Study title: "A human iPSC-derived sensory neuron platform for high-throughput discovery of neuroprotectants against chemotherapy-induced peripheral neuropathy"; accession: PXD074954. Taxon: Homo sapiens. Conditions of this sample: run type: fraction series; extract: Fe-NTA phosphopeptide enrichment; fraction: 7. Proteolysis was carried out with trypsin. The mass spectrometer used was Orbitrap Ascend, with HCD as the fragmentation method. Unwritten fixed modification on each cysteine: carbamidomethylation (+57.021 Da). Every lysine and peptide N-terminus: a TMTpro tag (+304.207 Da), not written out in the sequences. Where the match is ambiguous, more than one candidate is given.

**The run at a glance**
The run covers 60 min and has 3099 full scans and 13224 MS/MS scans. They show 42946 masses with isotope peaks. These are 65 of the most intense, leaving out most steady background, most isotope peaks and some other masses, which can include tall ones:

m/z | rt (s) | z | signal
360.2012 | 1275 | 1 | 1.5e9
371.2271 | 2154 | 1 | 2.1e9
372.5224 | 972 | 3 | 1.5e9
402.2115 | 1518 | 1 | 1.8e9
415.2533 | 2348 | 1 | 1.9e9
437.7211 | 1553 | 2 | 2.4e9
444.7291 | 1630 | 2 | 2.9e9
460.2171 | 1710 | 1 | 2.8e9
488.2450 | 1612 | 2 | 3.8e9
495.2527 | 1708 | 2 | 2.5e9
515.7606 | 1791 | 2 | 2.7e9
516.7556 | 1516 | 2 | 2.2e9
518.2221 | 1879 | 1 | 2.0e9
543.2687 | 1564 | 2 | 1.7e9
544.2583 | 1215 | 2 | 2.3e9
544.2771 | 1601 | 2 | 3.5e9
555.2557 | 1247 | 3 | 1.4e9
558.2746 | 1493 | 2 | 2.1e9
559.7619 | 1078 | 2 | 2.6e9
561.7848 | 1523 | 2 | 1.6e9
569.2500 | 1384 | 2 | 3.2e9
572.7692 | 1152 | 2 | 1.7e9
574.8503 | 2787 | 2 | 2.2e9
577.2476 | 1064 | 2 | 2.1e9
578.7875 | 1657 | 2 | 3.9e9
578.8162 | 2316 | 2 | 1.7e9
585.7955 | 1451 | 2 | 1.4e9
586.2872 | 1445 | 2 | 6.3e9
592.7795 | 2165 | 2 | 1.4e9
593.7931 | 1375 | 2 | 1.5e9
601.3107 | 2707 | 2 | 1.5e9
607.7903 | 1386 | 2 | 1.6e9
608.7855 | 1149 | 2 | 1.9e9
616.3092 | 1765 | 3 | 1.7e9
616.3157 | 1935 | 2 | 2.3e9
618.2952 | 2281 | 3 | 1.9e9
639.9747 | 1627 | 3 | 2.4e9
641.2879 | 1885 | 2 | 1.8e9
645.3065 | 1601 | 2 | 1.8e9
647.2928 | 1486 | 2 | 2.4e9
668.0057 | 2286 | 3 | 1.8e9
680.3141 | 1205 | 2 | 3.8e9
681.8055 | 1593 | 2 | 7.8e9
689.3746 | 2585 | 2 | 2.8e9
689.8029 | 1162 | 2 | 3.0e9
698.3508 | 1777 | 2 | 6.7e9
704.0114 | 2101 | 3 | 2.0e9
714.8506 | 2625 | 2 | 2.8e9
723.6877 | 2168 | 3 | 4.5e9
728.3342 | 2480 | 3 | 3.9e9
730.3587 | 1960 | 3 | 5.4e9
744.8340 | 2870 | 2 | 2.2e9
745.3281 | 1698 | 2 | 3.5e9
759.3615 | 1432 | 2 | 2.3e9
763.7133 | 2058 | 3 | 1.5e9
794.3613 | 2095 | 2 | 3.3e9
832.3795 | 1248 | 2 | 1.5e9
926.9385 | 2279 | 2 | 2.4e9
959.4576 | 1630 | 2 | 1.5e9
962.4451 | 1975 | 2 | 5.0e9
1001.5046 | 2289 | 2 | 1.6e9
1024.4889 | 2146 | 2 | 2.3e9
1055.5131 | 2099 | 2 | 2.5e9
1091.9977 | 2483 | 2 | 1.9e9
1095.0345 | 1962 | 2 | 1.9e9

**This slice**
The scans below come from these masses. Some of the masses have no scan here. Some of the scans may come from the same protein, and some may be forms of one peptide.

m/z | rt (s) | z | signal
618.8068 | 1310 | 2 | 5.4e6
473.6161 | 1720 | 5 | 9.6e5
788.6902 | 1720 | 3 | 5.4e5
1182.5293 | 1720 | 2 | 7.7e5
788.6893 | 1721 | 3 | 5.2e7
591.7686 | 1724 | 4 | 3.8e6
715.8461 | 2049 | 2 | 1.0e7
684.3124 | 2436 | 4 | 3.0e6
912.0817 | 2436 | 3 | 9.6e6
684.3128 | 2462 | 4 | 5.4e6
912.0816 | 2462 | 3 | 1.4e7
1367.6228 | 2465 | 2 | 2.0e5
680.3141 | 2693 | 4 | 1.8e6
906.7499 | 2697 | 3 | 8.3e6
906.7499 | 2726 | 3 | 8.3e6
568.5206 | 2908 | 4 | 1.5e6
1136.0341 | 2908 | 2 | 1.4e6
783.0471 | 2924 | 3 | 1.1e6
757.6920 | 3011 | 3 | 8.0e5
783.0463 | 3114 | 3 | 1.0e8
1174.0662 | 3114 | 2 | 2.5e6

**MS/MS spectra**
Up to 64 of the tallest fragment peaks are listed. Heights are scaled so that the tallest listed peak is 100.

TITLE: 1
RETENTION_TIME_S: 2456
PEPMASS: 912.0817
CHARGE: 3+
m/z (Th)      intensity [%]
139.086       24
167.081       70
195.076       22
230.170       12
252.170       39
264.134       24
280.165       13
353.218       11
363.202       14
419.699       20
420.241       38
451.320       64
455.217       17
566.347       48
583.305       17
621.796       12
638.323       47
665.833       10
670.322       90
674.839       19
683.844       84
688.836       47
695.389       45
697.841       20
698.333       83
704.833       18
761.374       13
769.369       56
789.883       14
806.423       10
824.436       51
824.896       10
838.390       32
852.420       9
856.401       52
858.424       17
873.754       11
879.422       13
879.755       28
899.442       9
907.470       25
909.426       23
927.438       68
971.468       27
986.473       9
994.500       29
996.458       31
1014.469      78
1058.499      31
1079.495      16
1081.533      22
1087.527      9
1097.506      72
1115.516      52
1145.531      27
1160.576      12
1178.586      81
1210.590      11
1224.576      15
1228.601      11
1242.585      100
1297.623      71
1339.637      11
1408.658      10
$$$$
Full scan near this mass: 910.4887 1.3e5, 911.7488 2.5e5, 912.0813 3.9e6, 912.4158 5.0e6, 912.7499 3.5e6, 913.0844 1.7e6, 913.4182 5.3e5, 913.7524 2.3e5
Explained peaks:
451.32	y1
566.35	y2
695.39	y3
824.44	y4
971.47	y5
1058.50	y6
1145.53	y7
1242.59	y8
621.80	y8^2+
1339.64	y9
670.32	y9^2+
420.24	b1
583.31	b2
698.33	b3
769.37	b4
856.40	b5
927.44	b6
806.42	y4-H2O
907.47	y5-CH4SO
994.50	y6-CH4SO
1081.53	y7-CH4SO
1178.59	y8-CH4SO
1224.58	y8-H2O
638.32	y9-CH4SO^2+
1408.66	y10-H2O
704.83	y10-H2O^2+
761.37	y11-H2O^2+
838.39	b5-H2O
909.43	b6-H2O
996.46	b7-H3PO4
1097.51	b8-H3PO4
1210.59	b9-H3PO4
1297.62	b10-H3PO4
899.44	a6
879.42	p-H3PO4^3+
879.76	p-H3PO4^3+ M+1
Likeliest peptide: DYN(deam)ASAS(ph)TISPPSSM(ox)EEDK, probability 90%
From: Microtubule-associated protein 1B (MAP1B, P46821)

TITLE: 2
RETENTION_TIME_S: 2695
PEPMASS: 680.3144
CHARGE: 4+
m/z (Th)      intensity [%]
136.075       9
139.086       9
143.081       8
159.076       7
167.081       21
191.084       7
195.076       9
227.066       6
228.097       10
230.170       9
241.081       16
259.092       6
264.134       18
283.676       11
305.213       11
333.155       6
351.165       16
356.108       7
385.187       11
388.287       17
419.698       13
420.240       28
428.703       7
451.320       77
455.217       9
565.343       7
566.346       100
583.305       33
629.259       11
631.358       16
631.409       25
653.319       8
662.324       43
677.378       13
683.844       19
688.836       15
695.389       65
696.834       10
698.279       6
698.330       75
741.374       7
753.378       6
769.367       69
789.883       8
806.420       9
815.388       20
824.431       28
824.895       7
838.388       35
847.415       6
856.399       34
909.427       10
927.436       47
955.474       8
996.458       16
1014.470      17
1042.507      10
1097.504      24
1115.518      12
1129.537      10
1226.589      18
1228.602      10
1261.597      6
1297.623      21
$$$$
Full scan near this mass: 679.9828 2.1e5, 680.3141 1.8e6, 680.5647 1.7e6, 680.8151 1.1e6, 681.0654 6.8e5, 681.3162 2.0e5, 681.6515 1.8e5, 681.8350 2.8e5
Compared with scan 1, the neutral mass is about 15.99 Da lighter. Shared peaks include scan 1's b1, b2, b3, b4, y1, y2, y3 and y4. Moved by the same mass, divided by the ion's charge: scan 1's y5 to 955.47, y6 to 1042.51, y7 to 1129.54, y8 to 1226.59, y9^2+ to 662.32.
Explained peaks:
451.32	y1
566.35	y2
283.68	y2^2+
695.39	y3
824.43	y4
955.47	y5
1042.51	y6
1129.54	y7
1226.59	y8
662.32	y9^2+
420.24	b1
583.31	b2
698.33	b3
769.37	b4
677.38	y3-H2O
806.42	y4-H2O
653.32	y9-H2O^2+
696.83	y10-H2O^2+
753.38	y11-H2O^2+
847.42	y13-H2O^2+
838.39	b5-H3PO4
909.43	b6-H3PO4
996.46	b7-H3PO4
1097.50	b8-H3PO4
1297.62	b10-H3PO4
741.37	a4
159.08	internal AS
241.08	internal EE-H2O
259.09	internal EE
629.26	internal PPSSME
136.08	Imm-Y
305.21	cleaved tag
Likeliest peptide: DYN(deam)AS(ph)ASTISPPSSMEEDK, probability 90%
From: Microtubule-associated protein 1B (MAP1B, P46821)

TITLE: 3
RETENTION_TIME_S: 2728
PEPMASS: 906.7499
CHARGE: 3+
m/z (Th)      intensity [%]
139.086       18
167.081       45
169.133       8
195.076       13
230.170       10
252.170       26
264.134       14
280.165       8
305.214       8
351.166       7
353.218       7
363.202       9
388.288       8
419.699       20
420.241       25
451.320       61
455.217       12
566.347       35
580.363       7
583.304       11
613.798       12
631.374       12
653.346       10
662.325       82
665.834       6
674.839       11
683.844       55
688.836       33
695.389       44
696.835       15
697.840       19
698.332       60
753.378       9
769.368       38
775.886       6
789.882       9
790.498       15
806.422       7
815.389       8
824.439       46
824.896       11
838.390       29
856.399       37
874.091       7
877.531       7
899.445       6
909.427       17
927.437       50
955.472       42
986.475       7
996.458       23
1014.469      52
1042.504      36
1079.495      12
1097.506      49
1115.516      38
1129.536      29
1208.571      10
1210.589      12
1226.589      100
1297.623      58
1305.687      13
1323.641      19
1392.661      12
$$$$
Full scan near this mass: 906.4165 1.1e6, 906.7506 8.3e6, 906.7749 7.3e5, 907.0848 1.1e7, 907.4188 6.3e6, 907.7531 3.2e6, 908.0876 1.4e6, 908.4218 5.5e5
The same neutral mass as scan 2, in a different charge state. Recurring here: that scan's y2, y3, y4, y5, y6, y7, y8 and y9^2+.
Explained peaks:
451.32	y1
566.35	y2
695.39	y3
824.44	y4
955.47	y5
1042.50	y6
1129.54	y7
1226.59	y8
613.80	y8^2+
1323.64	y9
662.33	y9^2+
420.24	b1
583.30	b2
698.33	b3
769.37	b4
806.42	y4-H2O
1208.57	y8-H2O
1392.66	y10-H2O
696.84	y10-H2O^2+
753.38	y11-H2O^2+
838.39	b5-H3PO4
909.43	b6-H3PO4
996.46	b7-H3PO4
1097.51	b8-H3PO4
1210.59	b9-H3PO4
1297.62	b10-H3PO4
874.09	p-H3PO4^3+
305.21	cleaved tag
Likeliest peptide: DYN(deam)AS(ph)ASTISPPSSMEEDK, probability 90%
From: Microtubule-associated protein 1B (MAP1B, P46821)

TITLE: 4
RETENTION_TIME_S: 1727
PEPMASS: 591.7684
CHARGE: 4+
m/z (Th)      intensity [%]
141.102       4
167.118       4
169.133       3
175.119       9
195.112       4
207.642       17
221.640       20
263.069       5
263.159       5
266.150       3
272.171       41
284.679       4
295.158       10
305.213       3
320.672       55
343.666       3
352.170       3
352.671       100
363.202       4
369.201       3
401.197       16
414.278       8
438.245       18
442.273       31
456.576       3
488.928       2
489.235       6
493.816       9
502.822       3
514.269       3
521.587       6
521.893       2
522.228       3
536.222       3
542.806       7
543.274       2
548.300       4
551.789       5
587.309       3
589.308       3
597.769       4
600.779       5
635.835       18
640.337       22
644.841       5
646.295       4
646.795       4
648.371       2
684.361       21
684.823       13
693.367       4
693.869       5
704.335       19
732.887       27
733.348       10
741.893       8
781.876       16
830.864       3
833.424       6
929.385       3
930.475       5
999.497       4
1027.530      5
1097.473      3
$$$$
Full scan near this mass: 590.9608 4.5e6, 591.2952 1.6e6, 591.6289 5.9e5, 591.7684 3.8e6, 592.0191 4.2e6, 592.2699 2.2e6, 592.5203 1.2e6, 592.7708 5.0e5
Explained peaks:
175.12	y1
272.17	y2
536.22	y4
521.89	y13^3+
830.86	y14^2+
442.27	b1
221.64	b1^2+
589.31	b2
295.16	b2^2+
704.34	b3
352.67	b3^2+
401.20	b4^2+
438.25	y4-H3PO4
600.78	y10-H3PO4^2+
684.82	y12-H3PO4^2+
733.35	y13-H3PO4^2+
781.88	y14-H3PO4^2+
640.34	b3-CH4SO
343.67	b3-H2O^2+
414.28	a1
167.12	internal PP-CO
195.11	internal PP
263.07	internal M(ox)D
266.15	internal PPA
363.20	internal PPPA
305.21	cleaved tag
522.23	y13^3+ M+1
Likeliest peptide: HM(ox)DPPPAPVQDRS(ph)PS(ph)PR, probability 99%
From: Microtubule-associated protein 1B (MAP1B, P46821)

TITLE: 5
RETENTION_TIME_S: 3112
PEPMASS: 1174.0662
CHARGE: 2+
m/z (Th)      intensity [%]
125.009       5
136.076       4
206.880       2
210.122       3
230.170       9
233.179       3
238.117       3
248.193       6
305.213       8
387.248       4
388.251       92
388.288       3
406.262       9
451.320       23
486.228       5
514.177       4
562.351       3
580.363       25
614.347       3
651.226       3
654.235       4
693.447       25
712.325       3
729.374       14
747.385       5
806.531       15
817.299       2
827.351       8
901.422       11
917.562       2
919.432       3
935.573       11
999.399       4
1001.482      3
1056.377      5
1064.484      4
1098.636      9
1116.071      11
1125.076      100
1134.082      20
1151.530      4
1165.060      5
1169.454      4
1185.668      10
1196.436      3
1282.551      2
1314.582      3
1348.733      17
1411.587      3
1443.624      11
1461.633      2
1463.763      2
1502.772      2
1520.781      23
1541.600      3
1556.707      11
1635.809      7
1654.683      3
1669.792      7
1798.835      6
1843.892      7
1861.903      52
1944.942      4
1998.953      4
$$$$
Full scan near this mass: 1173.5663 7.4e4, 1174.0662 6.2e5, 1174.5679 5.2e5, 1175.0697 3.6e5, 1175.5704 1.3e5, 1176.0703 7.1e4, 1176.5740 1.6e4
Explained peaks:
451.32	y1
580.36	y2
693.45	y3
806.53	y4
935.57	y5
1098.64	y6
1185.67	y7
1348.73	y8
1463.76	y9
1520.78	y10
1635.81	y11
1861.90	y13
486.23	b1
712.33	b3
827.35	b4
999.40	b6
1541.60	b10
1654.68	b11
562.35	y2-H2O
917.56	y5-H2O
1502.77	y10-H2O
1843.89	y13-H2O
614.35	b3-H3PO4
729.37	b4-H3PO4
901.42	b6-H3PO4
1064.48	b7-H3PO4
1314.58	b9-H3PO4
1443.62	b10-H3PO4
1556.71	b11-H3PO4
1669.79	b12-H3PO4
1798.84	b13-H3PO4
1125.08	p-H3PO4^2+
1165.06	p-H2O^2+
514.18	internal PEDGD
136.08	Imm-Y
305.21	cleaved tag
Likeliest peptide: T(ph)PEDGDYSYEIIEK, probability 99%
From: Microtubule-associated protein 1B (MAP1B, P46821)

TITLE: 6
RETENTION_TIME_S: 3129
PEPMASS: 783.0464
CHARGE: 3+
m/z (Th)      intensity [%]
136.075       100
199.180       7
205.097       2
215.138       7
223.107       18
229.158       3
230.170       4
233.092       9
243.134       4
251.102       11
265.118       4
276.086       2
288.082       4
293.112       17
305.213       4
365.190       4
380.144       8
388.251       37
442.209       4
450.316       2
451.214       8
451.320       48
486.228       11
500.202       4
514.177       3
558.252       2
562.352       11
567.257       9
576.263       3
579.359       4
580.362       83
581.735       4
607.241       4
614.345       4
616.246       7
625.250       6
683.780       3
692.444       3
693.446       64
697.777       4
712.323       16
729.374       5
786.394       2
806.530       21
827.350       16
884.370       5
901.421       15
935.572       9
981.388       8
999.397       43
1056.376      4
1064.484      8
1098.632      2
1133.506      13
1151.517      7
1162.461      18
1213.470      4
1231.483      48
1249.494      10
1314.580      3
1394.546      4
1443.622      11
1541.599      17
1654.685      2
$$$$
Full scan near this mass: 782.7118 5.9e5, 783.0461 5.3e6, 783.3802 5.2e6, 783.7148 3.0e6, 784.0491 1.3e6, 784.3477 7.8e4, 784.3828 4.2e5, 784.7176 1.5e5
Same neutral mass as scan 5, in a different charge state and at about the same time. Shared peaks include that scan's b10, b11, y1, y2, y3, y4, y5 and y6.
Explained peaks:
451.32	y1
580.36	y2
693.45	y3
806.53	y4
935.57	y5
1098.63	y6
486.23	b1
712.32	b3
827.35	b4
884.37	b5
999.40	b6
1162.46	b7
1249.49	b8
1541.60	b10
1654.69	b11
562.35	y2-H2O
614.35	b3-H3PO4
729.37	b4-H3PO4
786.39	b5-H3PO4
901.42	b6-H3PO4
981.39	b6-H2O
1064.48	b7-H3PO4
1151.52	b8-H3PO4
1231.48	b8-H2O
1314.58	b9-H3PO4
1394.55	b9-H2O
1443.62	b10-H3PO4
215.14	internal EI-CO
223.11	internal YS-CO
233.09	internal YS-H2O
243.13	internal EI
251.10	internal YS
265.12	internal YE-CO
288.08	internal DGD
293.11	internal YE
380.14	internal SYE
514.18	internal PEDGD
136.08	Imm-Y
305.21	cleaved tag
Likeliest peptide: T(ph)PEDGDYSYEIIEK, probability 99%
From: Microtubule-associated protein 1B (MAP1B, P46821)

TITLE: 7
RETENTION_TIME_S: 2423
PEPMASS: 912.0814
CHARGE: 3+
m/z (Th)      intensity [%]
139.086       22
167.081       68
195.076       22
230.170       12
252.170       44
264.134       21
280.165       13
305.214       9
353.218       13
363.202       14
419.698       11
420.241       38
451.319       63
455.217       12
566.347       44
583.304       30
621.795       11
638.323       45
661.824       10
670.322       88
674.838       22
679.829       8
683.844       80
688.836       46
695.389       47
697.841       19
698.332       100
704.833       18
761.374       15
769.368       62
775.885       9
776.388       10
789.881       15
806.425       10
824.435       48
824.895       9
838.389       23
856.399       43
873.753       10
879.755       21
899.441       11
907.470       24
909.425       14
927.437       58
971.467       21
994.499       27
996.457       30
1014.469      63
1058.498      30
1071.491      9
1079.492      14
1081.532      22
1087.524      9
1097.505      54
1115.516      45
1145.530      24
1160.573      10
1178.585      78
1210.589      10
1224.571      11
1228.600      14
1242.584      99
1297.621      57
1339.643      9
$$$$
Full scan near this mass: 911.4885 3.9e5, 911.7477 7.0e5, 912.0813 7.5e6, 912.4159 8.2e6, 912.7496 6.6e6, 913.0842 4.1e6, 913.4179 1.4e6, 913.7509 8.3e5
Same precursor as scan 1. A modification may sit on another residue here, which would move the fragments between the two sites. Recurring here: that scan's y4, y5, y6, y7, y8, y8^2+, y9 and y9^2+.
Explained peaks:
451.32	y1
566.35	y2
695.39	y3
824.44	y4
971.47	y5
1058.50	y6
1145.53	y7
1242.58	y8
621.80	y8^2+
1339.64	y9
670.32	y9^2+
420.24	b1
583.30	b2
698.33	b3
769.37	b4
806.43	y4-H2O
907.47	y5-CH4SO
994.50	y6-CH4SO
1081.53	y7-CH4SO
1178.59	y8-CH4SO
1224.57	y8-H2O
638.32	y9-CH4SO^2+
704.83	y10-H2O^2+
761.37	y11-H2O^2+
838.39	b5-H3PO4
909.43	b6-H3PO4
996.46	b7-H3PO4
1097.51	b8-H3PO4
1210.59	b9-H3PO4
1297.62	b10-H3PO4
305.21	cleaved tag
Likeliest peptide: DYN(deam)AS(ph)ASTISPPSSM(ox)EEDK, probability 90%
From: Microtubule-associated protein 1B (MAP1B, P46821)

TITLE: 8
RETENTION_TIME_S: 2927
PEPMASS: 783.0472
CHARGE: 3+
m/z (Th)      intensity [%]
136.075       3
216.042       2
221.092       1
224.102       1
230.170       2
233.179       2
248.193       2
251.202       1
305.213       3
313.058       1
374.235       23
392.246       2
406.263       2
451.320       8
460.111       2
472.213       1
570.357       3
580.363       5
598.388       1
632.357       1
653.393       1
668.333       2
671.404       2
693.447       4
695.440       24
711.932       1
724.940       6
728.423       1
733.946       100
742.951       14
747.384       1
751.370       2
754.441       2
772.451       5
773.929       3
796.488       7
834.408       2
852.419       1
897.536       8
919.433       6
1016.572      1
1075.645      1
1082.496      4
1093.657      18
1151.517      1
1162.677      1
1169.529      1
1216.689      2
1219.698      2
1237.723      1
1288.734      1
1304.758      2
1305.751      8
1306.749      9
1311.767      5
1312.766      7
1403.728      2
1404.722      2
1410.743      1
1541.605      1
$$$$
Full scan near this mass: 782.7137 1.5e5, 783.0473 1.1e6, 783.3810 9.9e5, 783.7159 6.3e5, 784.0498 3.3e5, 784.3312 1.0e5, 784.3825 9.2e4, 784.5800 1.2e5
Same neutral mass as scan 5, at another charge, but 3 min earlier. A modification may sit on another residue here, which would move the fragments between the two sites. Recurring here: scan 5's b10, y1, y2 and y3.
Explained peaks:
451.32	y1
580.36	y2
693.45	y3
406.26	b1
632.36	b3
747.38	b4
919.43	b6
1082.50	b7
1169.53	b8
1541.61	b10
1151.52	b8-H2O
136.08	Imm-Y
216.04	Imm-Y(ph)
305.21	cleaved tag
Likeliest peptide: TPEDGDYSY(ph)EIIEK, probability 85%; or TPEDGDYS(ph)YEIIEK, probability 5%
The site of the modification is ambiguous.
From: Microtubule-associated protein 1B (MAP1B, P46821)

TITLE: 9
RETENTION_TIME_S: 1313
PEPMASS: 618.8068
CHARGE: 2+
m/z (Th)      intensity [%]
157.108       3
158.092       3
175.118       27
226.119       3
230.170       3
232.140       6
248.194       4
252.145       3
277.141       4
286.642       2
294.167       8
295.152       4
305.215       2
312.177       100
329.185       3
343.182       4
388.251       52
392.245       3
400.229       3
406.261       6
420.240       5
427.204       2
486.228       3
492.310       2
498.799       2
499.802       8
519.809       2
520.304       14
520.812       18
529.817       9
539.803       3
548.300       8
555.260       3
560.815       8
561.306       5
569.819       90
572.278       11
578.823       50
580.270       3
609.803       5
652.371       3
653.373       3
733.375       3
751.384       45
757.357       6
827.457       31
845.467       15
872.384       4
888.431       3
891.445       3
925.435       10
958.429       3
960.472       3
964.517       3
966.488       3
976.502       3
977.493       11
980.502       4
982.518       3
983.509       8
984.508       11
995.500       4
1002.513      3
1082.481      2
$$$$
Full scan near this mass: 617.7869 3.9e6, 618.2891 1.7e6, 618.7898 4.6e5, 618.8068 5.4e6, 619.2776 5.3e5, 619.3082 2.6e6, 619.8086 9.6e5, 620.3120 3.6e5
Explained peaks:
175.12	y1
312.18	y2
427.20	y3
555.26	y4
751.38	y6
486.23	b1
925.44	b5
157.11	y1-H2O
158.09	y1-NH3
294.17	y2-H2O
295.15	y2-NH3
733.38	y6-H2O
827.46	b5-H3PO4
964.52	b6-H3PO4
569.82	p-H3PO4^2+
609.80	p-H2O^2+
305.22	cleaved tag
Likeliest peptide: T(ph)PVQDHR, probability 99%
From: Microtubule-associated protein 1B (MAP1B, P46821)

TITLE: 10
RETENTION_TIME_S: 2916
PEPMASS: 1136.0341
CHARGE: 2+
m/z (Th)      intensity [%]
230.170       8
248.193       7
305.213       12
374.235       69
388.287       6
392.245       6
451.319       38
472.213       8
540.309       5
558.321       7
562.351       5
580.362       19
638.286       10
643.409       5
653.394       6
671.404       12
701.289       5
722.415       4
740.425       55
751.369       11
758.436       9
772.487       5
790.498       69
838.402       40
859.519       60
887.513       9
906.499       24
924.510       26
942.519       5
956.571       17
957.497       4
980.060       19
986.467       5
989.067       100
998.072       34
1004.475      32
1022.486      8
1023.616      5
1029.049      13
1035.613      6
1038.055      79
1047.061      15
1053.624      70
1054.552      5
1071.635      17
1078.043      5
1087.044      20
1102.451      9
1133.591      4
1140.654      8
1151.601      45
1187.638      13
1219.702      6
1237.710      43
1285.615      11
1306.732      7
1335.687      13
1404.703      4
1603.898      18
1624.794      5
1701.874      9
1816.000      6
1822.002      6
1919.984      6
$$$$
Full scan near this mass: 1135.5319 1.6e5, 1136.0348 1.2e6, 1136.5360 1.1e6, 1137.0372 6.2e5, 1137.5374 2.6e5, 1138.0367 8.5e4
Explained peaks:
451.32	y1
580.36	y2
790.50	y4
957.50	y5
1054.55	y6
1151.60	y7
1335.69	y9
472.21	b1
562.35	y2-H2O
772.49	y4-H2O
859.52	y5-H3PO4
956.57	y6-H3PO4
1053.62	y7-H3PO4
1133.59	y7-H2O
1140.65	y8-H3PO4
1237.71	y9-H3PO4
1404.70	y10-H3PO4
1701.87	y13-H3PO4
558.32	b3-H3PO4
638.29	b3-H2O
671.40	b4-H3PO4
751.37	b4-H2O
838.40	b5-H3PO4
1022.49	b7-H3PO4
1102.45	b7-H2O
1087.04	p-H3PO4^2+
701.29	internal PPS(ph)PLE
305.21	cleaved tag
Likeliest peptide: S(ph)PSLS(ph)PSPPS(ph)PLEK, probability 99%
From: Microtubule-associated protein 1B (MAP1B, P46821)

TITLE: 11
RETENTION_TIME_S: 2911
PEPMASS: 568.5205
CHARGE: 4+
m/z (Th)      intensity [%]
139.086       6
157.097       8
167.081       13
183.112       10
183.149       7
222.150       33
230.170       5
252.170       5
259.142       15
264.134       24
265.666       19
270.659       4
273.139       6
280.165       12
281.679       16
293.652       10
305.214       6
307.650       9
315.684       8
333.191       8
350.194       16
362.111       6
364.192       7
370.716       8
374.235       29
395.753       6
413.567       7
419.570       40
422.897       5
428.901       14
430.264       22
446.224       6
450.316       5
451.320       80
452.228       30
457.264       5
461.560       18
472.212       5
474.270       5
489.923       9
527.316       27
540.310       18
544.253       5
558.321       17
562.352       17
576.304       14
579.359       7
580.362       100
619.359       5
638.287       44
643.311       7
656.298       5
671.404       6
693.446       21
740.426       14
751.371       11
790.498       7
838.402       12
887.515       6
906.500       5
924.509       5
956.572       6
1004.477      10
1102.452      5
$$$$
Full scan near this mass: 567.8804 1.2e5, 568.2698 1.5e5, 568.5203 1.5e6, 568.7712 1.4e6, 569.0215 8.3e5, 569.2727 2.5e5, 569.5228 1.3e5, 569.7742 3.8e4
The same neutral mass as scan 10, at another charge and at about the same time. Recurring here: that scan's b1, y1, y2 and y4.
Explained peaks:
451.32	y1
580.36	y2
693.45	y3
790.50	y4
395.75	y4^2+
576.30	y7^2+
472.21	b1
656.30	b3
562.35	y2-H2O
281.68	y2-H2O^2+
430.26	y5-H3PO4^2+
956.57	y6-H3PO4
527.32	y7-H3PO4^2+
619.36	y9-H3PO4^2+
558.32	b3-H3PO4
638.29	b3-H2O
671.40	b4-H3PO4
751.37	b4-H2O
838.40	b5-H3PO4
1102.45	b7-H2O
362.11	internal PPS(ph)
305.21	cleaved tag
Likeliest peptide: S(ph)PSLS(ph)PSPPS(ph)PLEK, probability 95%
From: Microtubule-associated protein 1B (MAP1B, P46821)

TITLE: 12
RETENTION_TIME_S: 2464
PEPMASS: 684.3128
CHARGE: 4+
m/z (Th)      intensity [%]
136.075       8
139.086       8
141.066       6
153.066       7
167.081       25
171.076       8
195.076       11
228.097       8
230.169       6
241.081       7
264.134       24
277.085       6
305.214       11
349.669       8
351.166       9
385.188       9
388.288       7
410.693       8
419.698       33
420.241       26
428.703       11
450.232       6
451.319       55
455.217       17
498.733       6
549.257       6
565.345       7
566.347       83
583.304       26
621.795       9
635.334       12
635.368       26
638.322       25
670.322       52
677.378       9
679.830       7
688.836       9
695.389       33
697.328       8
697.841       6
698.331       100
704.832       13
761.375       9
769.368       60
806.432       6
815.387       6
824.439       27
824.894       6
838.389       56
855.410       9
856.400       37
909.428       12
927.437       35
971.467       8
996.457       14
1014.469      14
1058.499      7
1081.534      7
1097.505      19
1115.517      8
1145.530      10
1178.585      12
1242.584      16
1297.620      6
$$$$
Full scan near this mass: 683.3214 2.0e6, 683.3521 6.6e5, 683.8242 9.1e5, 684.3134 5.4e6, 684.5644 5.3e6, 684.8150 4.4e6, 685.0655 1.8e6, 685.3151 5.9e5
Same neutral mass as scan 7, at another charge. A modification may sit on another residue here, which would move the fragments between the two sites. The peaks in common include scan 7's y3, y4, y5, y6, y7, y8, y8^2+ and y9^2+.
Explained peaks:
451.32	y1
566.35	y2
695.39	y3
824.44	y4
971.47	y5
1058.50	y6
1145.53	y7
1242.58	y8
621.80	y8^2+
670.32	y9^2+
420.24	b1
583.30	b2
698.33	b3
769.37	b4
856.40	b5
927.44	b6
677.38	y3-H2O
1081.53	y7-CH4SO
1178.59	y8-CH4SO
638.32	y9-CH4SO^2+
704.83	y10-H2O^2+
761.38	y11-H2O^2+
855.41	y13-H3PO4^2+
838.39	b5-H2O
909.43	b6-H2O
996.46	b7-H3PO4
1097.51	b8-H3PO4
1297.62	b10-H3PO4
277.09	internal M(ox)E
136.08	Imm-Y
305.21	cleaved tag
Likeliest peptide: DYN(deam)ASAS(ph)TISPPSSM(ox)EEDK, probability 90%
From: Microtubule-associated protein 1B (MAP1B, P46821)

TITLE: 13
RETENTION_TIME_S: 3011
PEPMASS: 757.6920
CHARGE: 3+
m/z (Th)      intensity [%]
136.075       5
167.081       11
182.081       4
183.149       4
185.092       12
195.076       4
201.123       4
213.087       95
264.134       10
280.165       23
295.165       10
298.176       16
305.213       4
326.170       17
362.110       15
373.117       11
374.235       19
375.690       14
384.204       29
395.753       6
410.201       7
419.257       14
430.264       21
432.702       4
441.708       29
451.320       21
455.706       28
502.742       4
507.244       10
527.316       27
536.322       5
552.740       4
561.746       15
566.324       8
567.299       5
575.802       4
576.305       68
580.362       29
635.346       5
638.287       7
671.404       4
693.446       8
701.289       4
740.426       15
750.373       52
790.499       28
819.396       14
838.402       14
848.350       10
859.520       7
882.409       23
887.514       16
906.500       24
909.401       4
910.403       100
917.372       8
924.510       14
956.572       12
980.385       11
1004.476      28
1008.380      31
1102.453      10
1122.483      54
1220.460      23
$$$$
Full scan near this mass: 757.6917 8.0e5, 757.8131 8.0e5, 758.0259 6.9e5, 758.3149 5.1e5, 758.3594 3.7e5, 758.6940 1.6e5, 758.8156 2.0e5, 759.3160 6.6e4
The same neutral mass as scan 10, at another charge, but 2 min later. Shared peaks include that scan's y1, y2 and y4.
Explained peaks:
451.32	y1
580.36	y2
693.45	y3
790.50	y4
395.75	y4^2+
576.31	y7^2+
859.52	y5-H3PO4
430.26	y5-H3PO4^2+
956.57	y6-H3PO4
527.32	y7-H3PO4^2+
567.30	y7-H2O^2+
638.29	b3-H2O
671.40	b4-H3PO4
838.40	b5-H3PO4
1102.45	b7-H2O
280.17	internal PSL-H2O
298.18	internal PSL
362.11	internal PPS(ph)
701.29	internal PPS(ph)PLE
305.21	cleaved tag
Likeliest peptide: S(ph)PSLS(ph)PSPPS(ph)PLEK, probability 90%
From: Microtubule-associated protein 1B (MAP1B, P46821)

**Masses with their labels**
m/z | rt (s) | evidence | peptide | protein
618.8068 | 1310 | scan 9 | T(ph)PVQDHR | MAP1B
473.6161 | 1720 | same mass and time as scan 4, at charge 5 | HM(ox)DPPPAPVQDRS(ph)PS(ph)PR | MAP1B
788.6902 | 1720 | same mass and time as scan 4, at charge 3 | HM(ox)DPPPAPVQDRS(ph)PS(ph)PR | MAP1B
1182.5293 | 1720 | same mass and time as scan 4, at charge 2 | HM(ox)DPPPAPVQDRS(ph)PS(ph)PR | MAP1B
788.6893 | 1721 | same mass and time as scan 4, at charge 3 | HM(ox)DPPPAPVQDRS(ph)PS(ph)PR | MAP1B
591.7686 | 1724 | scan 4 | HM(ox)DPPPAPVQDRS(ph)PS(ph)PR | MAP1B
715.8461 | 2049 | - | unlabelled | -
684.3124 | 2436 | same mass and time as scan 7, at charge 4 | DYN(deam)AS(ph)ASTISPPSSM(ox)EEDK | MAP1B
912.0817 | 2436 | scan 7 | DYN(deam)AS(ph)ASTISPPSSM(ox)EEDK | MAP1B
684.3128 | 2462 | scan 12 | DYN(deam)ASAS(ph)TISPPSSM(ox)EEDK | MAP1B
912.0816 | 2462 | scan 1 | DYN(deam)ASAS(ph)TISPPSSM(ox)EEDK | MAP1B
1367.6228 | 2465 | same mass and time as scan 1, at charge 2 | DYN(deam)ASAS(ph)TISPPSSM(ox)EEDK | MAP1B
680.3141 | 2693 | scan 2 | DYN(deam)AS(ph)ASTISPPSSMEEDK | MAP1B
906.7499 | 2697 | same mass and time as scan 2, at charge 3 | DYN(deam)AS(ph)ASTISPPSSMEEDK | MAP1B
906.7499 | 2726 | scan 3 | DYN(deam)AS(ph)ASTISPPSSMEEDK | MAP1B
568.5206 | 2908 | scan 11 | S(ph)PSLS(ph)PSPPS(ph)PLEK | MAP1B
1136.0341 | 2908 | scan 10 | S(ph)PSLS(ph)PSPPS(ph)PLEK | MAP1B
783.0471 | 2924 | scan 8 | TPEDGDYSY(ph)EIIEK (site uncertain) | MAP1B
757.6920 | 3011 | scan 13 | S(ph)PSLS(ph)PSPPS(ph)PLEK | MAP1B
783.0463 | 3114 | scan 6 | T(ph)PEDGDYSYEIIEK | MAP1B
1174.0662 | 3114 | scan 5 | T(ph)PEDGDYSYEIIEK | MAP1B

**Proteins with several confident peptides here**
- Scans 1, 2, 3, 4, 5, 6, 7, 8, 9, 10, 11, 12 and 13: 5 peptides of Microtubule-associated protein 1B (MAP1B, P46821). These scans cover residues 1199-1217, 1256-1269, 1633-1639, 1932-1945 and 2197-2213 of its 2468 residues.